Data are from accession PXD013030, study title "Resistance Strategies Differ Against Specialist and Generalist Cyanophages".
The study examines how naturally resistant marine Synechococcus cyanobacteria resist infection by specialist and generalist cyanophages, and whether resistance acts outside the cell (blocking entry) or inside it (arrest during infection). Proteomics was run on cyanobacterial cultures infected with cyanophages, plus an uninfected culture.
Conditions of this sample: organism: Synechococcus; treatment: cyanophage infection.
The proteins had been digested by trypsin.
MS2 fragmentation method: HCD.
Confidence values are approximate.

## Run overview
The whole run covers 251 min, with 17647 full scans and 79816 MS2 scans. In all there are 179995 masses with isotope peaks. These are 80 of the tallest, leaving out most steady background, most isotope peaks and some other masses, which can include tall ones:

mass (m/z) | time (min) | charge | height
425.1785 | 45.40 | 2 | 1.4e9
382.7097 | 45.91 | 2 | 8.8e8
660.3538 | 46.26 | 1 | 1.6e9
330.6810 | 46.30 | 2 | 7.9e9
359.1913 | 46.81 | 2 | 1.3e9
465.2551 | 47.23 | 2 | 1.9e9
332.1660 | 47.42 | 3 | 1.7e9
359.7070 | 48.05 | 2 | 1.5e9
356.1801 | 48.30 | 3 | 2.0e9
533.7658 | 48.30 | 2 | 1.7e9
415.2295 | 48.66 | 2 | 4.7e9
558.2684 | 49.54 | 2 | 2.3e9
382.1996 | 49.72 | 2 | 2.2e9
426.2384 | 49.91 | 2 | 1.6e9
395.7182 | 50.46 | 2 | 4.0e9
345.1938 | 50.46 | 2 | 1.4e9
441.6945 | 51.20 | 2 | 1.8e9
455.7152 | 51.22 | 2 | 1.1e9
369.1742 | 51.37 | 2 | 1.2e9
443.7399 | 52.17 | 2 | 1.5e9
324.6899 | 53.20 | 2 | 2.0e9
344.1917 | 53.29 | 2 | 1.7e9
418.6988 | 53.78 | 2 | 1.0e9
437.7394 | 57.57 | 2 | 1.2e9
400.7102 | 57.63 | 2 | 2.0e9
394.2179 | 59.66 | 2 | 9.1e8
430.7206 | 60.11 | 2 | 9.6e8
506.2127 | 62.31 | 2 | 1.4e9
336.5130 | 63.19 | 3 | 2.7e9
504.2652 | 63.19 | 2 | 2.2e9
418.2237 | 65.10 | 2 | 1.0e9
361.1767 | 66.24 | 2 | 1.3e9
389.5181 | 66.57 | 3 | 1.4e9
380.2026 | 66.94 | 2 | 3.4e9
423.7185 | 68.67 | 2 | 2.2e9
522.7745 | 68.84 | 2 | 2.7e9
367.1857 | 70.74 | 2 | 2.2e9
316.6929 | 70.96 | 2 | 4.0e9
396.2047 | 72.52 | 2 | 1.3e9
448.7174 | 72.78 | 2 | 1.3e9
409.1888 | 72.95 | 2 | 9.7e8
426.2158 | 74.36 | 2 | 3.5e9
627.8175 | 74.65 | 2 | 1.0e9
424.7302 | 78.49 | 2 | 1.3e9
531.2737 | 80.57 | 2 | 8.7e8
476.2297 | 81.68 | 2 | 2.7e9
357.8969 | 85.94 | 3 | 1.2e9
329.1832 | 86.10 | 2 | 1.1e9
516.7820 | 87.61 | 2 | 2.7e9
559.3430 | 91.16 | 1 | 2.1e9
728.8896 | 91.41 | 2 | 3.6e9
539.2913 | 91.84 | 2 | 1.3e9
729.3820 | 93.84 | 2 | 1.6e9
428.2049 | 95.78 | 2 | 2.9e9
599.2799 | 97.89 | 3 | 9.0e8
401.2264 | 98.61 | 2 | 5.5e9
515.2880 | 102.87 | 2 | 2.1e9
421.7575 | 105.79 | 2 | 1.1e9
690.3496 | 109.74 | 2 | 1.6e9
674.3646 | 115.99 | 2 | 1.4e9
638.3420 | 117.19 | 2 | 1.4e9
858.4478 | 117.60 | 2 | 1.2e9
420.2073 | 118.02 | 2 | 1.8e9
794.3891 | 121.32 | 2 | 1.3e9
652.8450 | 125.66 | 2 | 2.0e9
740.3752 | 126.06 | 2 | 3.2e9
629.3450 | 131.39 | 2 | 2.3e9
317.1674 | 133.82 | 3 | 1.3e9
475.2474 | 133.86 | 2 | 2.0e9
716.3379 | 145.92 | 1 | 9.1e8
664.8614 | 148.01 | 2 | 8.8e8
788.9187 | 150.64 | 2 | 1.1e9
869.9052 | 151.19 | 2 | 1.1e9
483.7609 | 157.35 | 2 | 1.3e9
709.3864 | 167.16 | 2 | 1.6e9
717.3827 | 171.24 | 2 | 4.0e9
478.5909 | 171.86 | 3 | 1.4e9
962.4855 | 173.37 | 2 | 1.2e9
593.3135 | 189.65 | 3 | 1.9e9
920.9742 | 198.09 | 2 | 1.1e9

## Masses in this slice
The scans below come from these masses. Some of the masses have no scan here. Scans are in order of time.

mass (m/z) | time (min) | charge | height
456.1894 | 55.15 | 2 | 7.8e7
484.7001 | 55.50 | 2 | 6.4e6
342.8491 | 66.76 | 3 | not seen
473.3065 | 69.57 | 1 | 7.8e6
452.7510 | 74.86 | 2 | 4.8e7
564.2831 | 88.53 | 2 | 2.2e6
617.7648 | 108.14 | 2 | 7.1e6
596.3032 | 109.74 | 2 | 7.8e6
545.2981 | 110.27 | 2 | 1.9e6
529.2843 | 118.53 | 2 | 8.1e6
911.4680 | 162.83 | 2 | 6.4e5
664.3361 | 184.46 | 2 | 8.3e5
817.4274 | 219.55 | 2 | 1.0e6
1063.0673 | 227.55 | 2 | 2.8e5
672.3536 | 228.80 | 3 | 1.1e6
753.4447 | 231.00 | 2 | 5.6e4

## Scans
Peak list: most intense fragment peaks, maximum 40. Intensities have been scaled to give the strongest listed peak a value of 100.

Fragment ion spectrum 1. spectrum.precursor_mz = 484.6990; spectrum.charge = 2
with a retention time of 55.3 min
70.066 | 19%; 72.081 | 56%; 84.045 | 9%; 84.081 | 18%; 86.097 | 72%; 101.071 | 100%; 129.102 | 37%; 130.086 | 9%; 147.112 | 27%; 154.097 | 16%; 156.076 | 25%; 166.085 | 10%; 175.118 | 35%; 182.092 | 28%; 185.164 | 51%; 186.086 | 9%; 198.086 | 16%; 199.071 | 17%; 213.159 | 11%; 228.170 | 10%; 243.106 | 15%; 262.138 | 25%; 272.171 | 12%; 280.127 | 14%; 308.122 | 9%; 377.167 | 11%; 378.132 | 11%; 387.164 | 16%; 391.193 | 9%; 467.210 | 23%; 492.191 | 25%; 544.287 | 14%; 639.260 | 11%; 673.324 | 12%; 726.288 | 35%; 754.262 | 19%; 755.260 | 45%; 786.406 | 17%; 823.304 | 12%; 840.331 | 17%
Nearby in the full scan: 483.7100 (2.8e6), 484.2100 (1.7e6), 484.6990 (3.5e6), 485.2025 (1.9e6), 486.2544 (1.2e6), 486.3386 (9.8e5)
Explained peaks:
84.081 imm. K-NH3
101.071 a1
129.102 y1-H2O
130.086 y1-NH3
147.112 y1
243.106 b2
262.138 y2
377.167 y3
492.191 y4
639.260 y5
726.288 y6
823.304 y7-NH3
840.331 y7
Proposed sequence: [Carbamidomethyl]-ANSFDDDK, probability 0.90

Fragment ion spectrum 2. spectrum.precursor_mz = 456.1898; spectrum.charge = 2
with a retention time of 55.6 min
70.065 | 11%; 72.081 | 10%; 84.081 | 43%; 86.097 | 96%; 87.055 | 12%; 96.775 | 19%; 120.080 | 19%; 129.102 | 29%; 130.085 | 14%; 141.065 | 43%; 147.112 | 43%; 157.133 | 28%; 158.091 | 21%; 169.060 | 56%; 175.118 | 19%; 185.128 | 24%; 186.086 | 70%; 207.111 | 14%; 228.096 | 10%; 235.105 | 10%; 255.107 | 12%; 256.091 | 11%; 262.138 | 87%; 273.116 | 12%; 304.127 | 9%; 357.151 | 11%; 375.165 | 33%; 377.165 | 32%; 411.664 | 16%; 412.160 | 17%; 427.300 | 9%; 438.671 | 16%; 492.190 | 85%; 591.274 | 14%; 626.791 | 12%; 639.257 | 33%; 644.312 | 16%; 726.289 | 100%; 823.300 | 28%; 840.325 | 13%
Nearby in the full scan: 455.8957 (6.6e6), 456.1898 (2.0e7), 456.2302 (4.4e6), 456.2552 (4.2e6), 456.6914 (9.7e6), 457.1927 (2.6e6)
Relative to scan 1, the neutral mass is about 57.02 Da lighter. Recurring here: scan 1's y1, y2, y3, y4, y5, y6 and y7. Shifted by that mass: that scan's b2 to 186.086.
Explained peaks:
84.081 imm. K-NH3
87.055 imm. N
120.080 imm. F
129.102 y1-H2O
130.085 y1-NH3
147.112 y1
158.091 a2
169.060 b2-NH3
186.086 b2
207.111 internal-SF-CO
235.105 internal-SF
255.107 b3-H2O
256.091 b3-NH3
262.138 y2
273.116 b3
377.165 y3
411.664 y7-H2O^2+
412.160 y7-NH3^2+
492.190 y4
639.257 y5
726.289 y6
823.300 y7-NH3
840.325 y7
Proposed sequence: ANSFDDDK, probability 0.99

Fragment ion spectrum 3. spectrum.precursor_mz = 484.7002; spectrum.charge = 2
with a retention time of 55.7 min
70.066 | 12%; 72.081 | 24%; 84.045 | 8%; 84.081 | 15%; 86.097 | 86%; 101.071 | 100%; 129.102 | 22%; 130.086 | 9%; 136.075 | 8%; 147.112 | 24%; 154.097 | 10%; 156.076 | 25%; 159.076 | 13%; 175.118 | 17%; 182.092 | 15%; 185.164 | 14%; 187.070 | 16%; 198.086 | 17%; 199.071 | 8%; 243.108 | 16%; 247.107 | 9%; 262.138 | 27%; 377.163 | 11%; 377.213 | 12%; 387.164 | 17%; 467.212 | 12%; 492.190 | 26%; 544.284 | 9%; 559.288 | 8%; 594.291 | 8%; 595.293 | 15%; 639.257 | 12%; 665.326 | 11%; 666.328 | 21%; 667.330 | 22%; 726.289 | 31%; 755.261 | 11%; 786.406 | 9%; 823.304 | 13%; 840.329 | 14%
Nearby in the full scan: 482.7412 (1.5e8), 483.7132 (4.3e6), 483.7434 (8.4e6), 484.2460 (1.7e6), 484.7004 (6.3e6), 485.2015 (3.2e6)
The same precursor as scan 1 and at about the same time. Recurring here: scan 1's b2, y1, y2, y3, y4, y5, y6 and y7.
Explained peaks:
84.081 imm. K-NH3
101.071 a1
129.102 y1-H2O
130.086 y1-NH3
147.112 y1
243.108 b2
262.138 y2
377.163 y3
492.190 y4
639.257 y5
726.289 y6
823.304 y7-NH3
840.329 y7
Proposed sequence: [Carbamidomethyl]-ANSFDDDK, probability 0.85; alternatively none of these, probability 0.15

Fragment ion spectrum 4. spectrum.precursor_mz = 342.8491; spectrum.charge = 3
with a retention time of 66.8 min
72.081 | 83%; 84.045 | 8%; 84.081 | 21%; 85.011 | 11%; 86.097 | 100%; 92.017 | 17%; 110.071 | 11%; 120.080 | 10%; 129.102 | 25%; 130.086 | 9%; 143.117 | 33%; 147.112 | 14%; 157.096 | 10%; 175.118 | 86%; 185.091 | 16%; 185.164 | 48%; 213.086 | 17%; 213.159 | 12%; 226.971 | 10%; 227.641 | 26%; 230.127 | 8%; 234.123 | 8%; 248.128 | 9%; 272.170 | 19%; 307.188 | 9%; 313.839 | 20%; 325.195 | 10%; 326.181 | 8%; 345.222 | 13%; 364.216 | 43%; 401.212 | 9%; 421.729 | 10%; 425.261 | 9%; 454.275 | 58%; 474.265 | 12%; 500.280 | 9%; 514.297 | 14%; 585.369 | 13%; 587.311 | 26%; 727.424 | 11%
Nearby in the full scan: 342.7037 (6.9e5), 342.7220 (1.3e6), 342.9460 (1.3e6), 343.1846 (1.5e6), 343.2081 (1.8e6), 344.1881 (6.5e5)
Explained peaks:
72.081 imm. V
84.081 imm. K-NH3
129.102 y1-H2O
130.086 y1-NH3
147.112 y1
157.096 a2
185.091 b2
313.839 y8^3+
364.216 y6^2+
421.729 y7^2+
727.424 y6
Proposed sequence: SPDPMRPVK, probability 0.90

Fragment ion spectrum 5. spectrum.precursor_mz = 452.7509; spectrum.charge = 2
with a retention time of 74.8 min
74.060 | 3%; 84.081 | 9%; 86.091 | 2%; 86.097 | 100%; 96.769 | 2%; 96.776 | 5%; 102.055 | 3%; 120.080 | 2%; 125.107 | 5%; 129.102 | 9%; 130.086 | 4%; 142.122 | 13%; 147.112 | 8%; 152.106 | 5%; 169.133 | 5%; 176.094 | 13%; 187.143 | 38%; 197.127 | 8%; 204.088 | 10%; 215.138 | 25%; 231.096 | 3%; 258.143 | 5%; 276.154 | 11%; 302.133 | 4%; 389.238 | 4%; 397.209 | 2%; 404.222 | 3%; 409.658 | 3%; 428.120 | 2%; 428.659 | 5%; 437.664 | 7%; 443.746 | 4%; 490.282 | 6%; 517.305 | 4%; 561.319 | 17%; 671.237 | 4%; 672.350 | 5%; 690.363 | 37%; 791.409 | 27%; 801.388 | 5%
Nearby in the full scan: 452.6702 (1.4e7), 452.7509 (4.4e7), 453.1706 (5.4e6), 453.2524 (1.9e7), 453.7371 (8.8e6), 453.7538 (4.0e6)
Explained peaks:
74.060 imm. T
84.081 imm. K-NH3
86.097 imm. L/I
102.055 imm. E
129.102 y1-H2O
130.086 y1-NH3
147.112 y1
187.143 a2
197.127 b2-H2O
215.138 b2
231.096 internal-TE
258.143 y2-H2O
276.154 y2
302.133 internal-TEA
389.238 y3
397.209 b4-H2O
443.746 precursor-H2O^2+
490.282 y4
561.319 y5
672.350 y6-H2O
690.363 y6
791.409 y7
Proposed sequence: LTEATIEK, probability 0.99

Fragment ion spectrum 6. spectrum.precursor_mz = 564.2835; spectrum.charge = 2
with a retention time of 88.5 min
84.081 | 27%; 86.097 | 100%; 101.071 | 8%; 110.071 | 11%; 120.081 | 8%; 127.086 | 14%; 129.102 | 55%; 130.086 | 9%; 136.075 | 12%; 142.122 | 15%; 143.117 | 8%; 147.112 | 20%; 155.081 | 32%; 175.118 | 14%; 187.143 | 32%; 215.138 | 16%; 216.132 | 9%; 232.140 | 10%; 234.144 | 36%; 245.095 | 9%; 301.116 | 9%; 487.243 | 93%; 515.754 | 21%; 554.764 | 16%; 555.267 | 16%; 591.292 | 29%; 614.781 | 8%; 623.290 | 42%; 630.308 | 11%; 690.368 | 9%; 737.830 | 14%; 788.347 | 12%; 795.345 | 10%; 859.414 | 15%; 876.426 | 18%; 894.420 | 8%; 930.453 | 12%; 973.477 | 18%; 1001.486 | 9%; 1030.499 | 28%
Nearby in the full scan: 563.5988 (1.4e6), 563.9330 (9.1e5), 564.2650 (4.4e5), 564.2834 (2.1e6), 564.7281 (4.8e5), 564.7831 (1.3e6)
Explained peaks: nothing assigned
Proposed sequence: no peptide assigned

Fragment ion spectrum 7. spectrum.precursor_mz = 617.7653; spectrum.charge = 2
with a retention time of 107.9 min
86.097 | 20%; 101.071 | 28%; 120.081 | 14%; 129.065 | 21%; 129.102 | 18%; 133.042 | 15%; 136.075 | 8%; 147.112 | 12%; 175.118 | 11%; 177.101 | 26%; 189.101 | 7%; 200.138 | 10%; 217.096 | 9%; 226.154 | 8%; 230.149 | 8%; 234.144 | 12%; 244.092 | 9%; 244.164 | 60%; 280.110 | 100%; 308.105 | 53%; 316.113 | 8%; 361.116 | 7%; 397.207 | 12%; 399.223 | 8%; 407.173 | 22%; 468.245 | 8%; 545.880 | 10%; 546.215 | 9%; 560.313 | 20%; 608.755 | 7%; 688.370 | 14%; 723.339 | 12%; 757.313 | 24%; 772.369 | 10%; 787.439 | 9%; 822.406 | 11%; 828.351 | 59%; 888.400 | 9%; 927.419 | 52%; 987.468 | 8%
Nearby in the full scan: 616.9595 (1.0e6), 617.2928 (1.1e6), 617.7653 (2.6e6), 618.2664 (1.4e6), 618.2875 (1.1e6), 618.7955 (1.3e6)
Explained peaks:
120.081 imm. F
129.102 y1-H2O
133.042 a1
136.075 imm. Y
147.112 y1
234.144 y2
280.110 a2
308.105 b2
361.116 internal-AC[Carbamidomethyl]E
397.207 y3
407.173 b3
468.245 y4
608.755 precursor-H2O^2+
757.313 y6
828.351 y7
927.419 y8
Proposed sequence: C[Carbamidomethyl]FVAC[Carbamidomethyl]EAYSK, probability 0.99

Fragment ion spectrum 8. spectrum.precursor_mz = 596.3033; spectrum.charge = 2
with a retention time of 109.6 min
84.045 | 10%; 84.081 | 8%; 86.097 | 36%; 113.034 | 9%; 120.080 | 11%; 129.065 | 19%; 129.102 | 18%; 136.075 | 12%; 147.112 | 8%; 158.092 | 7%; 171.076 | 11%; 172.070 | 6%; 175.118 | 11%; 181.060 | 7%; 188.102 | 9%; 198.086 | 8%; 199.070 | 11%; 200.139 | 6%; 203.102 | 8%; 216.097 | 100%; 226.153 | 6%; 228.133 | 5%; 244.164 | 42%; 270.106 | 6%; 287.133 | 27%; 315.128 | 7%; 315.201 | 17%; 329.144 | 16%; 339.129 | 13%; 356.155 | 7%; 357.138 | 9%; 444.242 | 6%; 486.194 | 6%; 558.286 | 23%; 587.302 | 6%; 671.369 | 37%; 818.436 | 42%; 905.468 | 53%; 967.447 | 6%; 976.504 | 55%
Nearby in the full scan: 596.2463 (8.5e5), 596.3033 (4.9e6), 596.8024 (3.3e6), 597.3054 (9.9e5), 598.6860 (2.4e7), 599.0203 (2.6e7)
Explained peaks:
84.045 imm. E-H2O
84.081 imm. K-NH3
86.097 imm. L/I
120.080 imm. F
129.102 y1-H2O
147.112 y1
188.102 a2
198.086 b2-H2O
199.070 b2-NH3
200.139 internal-IN-CO
216.097 b2
226.153 y2-H2O
228.133 internal-IN
244.164 y2
270.106 b3-NH3
287.133 b3
315.128 internal-NEA
315.201 y3
356.155 b4-H2O
357.138 b4-NH3
444.242 y4
558.286 y5
587.302 precursor-H2O^2+
671.369 y6
818.436 y7
905.468 y8
976.504 y9
Proposed sequence: TNASFINEAPK, probability 0.99

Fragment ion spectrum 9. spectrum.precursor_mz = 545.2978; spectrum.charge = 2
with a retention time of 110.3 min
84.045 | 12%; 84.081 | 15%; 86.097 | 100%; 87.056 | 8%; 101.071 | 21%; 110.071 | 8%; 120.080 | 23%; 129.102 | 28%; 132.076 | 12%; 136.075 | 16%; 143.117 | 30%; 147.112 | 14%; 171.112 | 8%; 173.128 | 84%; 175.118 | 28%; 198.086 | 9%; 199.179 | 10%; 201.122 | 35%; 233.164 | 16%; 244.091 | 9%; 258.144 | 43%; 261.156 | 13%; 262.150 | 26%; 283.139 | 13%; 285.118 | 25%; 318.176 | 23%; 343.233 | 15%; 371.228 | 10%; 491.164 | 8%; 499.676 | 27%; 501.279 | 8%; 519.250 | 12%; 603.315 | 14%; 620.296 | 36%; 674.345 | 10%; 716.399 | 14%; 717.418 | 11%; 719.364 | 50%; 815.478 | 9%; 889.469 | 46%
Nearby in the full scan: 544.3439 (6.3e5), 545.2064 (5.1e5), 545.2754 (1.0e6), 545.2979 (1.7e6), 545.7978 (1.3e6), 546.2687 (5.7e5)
Explained peaks:
86.097 imm. L/I
143.117 internal-IG-CO
171.112 internal-IG
173.128 a2
175.118 y1
201.122 b2
258.144 b3
262.150 y2
343.233 a4
371.228 b4
519.250 y5
620.296 y6
719.364 y7
889.469 y9
Proposed sequence: SIGIVTAADSR, probability 0.99

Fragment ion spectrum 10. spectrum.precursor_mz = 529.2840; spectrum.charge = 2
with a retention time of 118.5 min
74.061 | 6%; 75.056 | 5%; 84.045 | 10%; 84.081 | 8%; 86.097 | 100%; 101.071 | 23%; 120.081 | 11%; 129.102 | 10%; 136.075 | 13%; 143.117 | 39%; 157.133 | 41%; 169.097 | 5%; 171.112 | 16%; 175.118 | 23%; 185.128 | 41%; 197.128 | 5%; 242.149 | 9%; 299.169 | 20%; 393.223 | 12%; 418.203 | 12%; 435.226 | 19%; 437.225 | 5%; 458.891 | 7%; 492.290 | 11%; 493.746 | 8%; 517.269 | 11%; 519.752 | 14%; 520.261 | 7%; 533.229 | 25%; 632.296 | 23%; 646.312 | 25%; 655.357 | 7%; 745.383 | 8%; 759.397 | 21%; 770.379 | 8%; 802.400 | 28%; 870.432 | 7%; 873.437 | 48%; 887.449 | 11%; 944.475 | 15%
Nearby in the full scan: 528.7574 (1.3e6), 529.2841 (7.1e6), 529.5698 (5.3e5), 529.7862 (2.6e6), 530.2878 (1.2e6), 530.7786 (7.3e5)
Explained peaks:
84.045 imm. Q-NH3
86.097 imm. L/I
101.071 imm. Q
143.117 a2
171.112 b2
175.118 y1
242.149 internal-IQ
299.169 b3
418.203 y3
435.226 y7-H2O^2+
533.229 y4
646.312 y5
759.397 y6
870.432 y7-NH3
887.449 y7
Proposed sequence: GIQLIDQDR, probability 0.99

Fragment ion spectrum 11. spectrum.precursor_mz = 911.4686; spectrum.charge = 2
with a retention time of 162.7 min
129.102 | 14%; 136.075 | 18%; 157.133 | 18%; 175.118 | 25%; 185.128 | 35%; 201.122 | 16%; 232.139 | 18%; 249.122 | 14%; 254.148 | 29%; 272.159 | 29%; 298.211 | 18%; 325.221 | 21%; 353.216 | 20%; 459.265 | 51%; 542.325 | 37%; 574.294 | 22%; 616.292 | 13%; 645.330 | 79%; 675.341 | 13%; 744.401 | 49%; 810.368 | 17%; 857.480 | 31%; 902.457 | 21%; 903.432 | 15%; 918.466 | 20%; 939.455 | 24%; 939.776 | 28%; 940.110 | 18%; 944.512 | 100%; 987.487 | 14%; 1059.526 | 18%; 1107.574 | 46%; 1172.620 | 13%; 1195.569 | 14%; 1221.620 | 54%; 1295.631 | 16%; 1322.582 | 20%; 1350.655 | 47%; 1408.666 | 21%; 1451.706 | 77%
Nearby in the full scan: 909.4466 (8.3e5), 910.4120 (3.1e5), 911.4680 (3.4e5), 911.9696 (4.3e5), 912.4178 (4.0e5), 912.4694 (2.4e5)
Explained peaks:
136.075 imm. Y
175.118 y1
201.122 internal-TV
232.139 y2
254.148 b3-H2O
272.159 b3
353.216 b4-H2O
459.265 y5
574.294 y6
645.330 y7
744.401 y8
857.480 y9
902.457 precursor-H2O^2+
944.512 y10
1107.574 y11
1221.620 y12
1350.655 y13
1451.706 y14
Proposed sequence: LGTVTENYSLVADGGIGR, probability 0.99

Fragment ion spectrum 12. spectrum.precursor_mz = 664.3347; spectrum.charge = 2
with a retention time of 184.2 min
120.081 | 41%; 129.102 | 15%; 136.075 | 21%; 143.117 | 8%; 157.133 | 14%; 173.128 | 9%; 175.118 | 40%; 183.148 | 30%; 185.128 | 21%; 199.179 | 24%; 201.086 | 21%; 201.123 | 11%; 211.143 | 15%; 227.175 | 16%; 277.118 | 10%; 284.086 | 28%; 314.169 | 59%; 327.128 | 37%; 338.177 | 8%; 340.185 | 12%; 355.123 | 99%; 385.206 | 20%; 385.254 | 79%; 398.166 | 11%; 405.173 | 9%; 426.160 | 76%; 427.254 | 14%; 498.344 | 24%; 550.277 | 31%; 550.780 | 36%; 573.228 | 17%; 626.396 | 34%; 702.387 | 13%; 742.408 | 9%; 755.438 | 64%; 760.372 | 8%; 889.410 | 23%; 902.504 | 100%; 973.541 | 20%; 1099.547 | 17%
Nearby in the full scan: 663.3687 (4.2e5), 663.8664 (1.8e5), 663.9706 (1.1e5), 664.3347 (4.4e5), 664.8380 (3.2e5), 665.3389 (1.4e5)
Explained peaks:
120.081 imm. F
175.118 y1
183.148 internal-LP-CO
211.143 internal-LP
277.118 internal-FE
284.086 b3
327.128 a4
355.123 b4
385.254 y3
398.166 a5
405.173 internal-FEQ
426.160 b5
573.228 b6
626.396 y5
755.438 y6
902.504 y7
973.541 y8
Proposed sequence: [Gln->pyro-Glu]-QGDAAFEQLPIR, probability 0.99

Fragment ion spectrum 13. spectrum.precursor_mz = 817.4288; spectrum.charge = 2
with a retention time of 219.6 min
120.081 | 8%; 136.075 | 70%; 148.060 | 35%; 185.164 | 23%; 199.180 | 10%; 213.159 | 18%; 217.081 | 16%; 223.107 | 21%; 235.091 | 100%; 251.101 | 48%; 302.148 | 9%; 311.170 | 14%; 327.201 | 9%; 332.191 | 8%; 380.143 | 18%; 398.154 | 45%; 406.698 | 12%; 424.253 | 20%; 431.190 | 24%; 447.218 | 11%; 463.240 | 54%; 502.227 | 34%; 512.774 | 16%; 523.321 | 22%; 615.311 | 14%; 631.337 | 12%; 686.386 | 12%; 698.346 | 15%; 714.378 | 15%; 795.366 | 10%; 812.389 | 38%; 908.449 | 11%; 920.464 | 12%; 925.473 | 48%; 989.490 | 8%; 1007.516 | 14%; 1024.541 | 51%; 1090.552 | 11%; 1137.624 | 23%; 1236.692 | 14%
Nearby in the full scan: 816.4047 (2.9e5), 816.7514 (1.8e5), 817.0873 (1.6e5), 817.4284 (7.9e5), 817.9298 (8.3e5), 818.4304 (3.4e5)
Explained peaks:
120.081 imm. F
136.075 imm. Y
148.060 y1
185.164 a2
213.159 b2
217.081 y2-H2O
223.107 internal-YS-CO
235.091 y2
251.101 internal-YS
302.148 internal-PGF
311.170 internal-PVN
327.201 internal-VNL
380.143 y3-H2O
398.154 y3
424.253 internal-PVNL
431.190 internal-PGFE
502.227 internal-PGFEA
523.321 internal-PVNLV
686.386 a7
714.378 b7
920.464 y8
1007.516 b10-NH3
1024.541 b10
1137.624 b11
1236.692 b12
Proposed sequence: LVPGFEAPVNLVYSE, probability 0.90; alternatively LVPGFEAPNVLVYSE, probability 0.10
The order of two neighbouring residues is in doubt.

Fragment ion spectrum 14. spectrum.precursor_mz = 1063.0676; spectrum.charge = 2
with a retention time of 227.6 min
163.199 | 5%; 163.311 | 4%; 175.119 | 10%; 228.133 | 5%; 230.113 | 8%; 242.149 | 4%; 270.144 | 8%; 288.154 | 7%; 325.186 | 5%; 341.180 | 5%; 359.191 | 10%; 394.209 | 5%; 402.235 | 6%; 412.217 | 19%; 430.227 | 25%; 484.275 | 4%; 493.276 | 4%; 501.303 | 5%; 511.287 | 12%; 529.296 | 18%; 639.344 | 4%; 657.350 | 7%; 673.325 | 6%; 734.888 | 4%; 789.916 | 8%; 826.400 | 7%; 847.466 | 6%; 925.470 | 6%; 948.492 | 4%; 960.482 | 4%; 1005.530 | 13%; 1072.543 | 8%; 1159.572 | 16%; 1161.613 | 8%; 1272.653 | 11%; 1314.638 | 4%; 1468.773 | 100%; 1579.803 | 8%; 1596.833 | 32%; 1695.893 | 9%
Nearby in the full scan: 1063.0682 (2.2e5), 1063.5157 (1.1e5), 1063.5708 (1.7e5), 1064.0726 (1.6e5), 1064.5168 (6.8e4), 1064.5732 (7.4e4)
Explained peaks:
175.119 y1
228.133 internal-VQ
242.149 internal-AAV
270.144 b3-H2O
288.154 b3
325.186 internal-VQP
341.180 b4-H2O
359.191 b4
402.235 a5
412.217 b5-H2O
430.227 b5
501.303 a6
511.287 b6-H2O
529.296 b6
639.344 b7-H2O
657.350 b7
734.888 y13^2+
789.916 y14-H2O^2+
826.400 y7
925.470 y8
1072.543 y9
1159.572 y10
1272.653 y11
1468.773 y13
1579.803 y14-NH3
1596.833 y14
1695.893 y15
Proposed sequence: SSLAAVQPVLSFVNTTTSFR, probability 0.99

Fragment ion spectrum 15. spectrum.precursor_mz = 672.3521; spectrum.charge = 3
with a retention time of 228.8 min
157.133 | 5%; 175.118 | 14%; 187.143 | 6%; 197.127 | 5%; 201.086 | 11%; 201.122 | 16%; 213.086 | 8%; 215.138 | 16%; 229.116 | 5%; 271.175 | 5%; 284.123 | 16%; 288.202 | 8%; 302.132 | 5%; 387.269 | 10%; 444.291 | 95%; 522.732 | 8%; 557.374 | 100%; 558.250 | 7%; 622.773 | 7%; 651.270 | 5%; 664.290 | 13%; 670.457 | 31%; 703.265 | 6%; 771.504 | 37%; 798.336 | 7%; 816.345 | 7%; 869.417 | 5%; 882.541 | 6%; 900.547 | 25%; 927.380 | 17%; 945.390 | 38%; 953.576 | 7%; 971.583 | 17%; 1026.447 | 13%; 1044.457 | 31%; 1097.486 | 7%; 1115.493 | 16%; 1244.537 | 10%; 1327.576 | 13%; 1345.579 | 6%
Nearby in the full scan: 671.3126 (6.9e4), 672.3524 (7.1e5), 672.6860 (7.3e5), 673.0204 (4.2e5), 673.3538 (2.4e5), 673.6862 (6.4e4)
Explained peaks:
175.118 y1
201.086 internal-AE
201.122 internal-IS
215.138 a2
229.116 internal-EV
271.175 y2-NH3
284.123 internal-AET-H2O
288.202 y2
302.132 internal-AET
387.269 y3
444.291 y4
522.732 b9^2+
557.374 y5
558.250 b10^2+
622.773 b11^2+
651.270 b6-H2O
664.290 b12-H2O^2+
670.457 y6
771.504 y7
798.336 b7-H2O
816.345 b7
882.541 y8-H2O
900.547 y8
927.380 b8-H2O
945.390 b8
953.576 y9-H2O
971.583 y9
1026.447 b9-H2O
1044.457 b9
1097.486 b10-H2O
1115.493 b10
1244.537 b11
1327.576 b12-H2O
1345.579 b12
Proposed sequence: EISSHDFEVAETLIGVLR, probability 0.99

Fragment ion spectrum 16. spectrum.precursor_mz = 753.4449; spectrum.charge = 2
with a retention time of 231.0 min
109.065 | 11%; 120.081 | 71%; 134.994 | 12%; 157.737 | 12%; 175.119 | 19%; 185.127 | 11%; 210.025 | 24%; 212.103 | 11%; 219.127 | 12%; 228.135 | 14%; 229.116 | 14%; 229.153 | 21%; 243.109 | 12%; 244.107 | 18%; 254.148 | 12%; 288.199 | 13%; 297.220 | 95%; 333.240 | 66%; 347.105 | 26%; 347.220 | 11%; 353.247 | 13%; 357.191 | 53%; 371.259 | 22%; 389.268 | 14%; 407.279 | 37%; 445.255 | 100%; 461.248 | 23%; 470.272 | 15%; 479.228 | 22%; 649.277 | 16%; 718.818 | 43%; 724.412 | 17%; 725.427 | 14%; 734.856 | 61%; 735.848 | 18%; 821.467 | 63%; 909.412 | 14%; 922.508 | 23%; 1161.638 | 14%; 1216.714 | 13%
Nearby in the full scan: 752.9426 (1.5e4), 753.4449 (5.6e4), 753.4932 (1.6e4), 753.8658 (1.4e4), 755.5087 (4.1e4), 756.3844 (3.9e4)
Explained peaks:
229.116 y2-H2O
244.107 b2
357.191 b3
470.272 b4
724.412 y7
821.467 y8
922.508 y9
Proposed sequence: GWLLLTPPPGLLDL with an M+1 precursor, probability 0.90

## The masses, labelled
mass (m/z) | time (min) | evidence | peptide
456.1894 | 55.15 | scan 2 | ANSFDDDK
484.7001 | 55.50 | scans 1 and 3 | [Carbamidomethyl]-ANSFDDDK
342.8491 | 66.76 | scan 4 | SPDPMRPVK
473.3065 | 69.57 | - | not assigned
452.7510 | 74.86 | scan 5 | LTEATIEK
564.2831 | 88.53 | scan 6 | not assigned
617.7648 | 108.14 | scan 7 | C[Carbamidomethyl]FVAC[Carbamidomethyl]EAYSK
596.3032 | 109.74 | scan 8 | TNASFINEAPK
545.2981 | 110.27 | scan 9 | SIGIVTAADSR
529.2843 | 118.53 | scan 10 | GIQLIDQDR
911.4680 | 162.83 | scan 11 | LGTVTENYSLVADGGIGR
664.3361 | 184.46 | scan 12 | [Gln->pyro-Glu]-QGDAAFEQLPIR
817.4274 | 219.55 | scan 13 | LVPGFEAPVNLVYSE
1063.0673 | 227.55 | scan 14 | SSLAAVQPVLSFVNTTTSFR
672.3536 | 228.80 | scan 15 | EISSHDFEVAETLIGVLR
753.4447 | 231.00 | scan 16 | GWLLLTPPPGLLDL with an M+1 precursor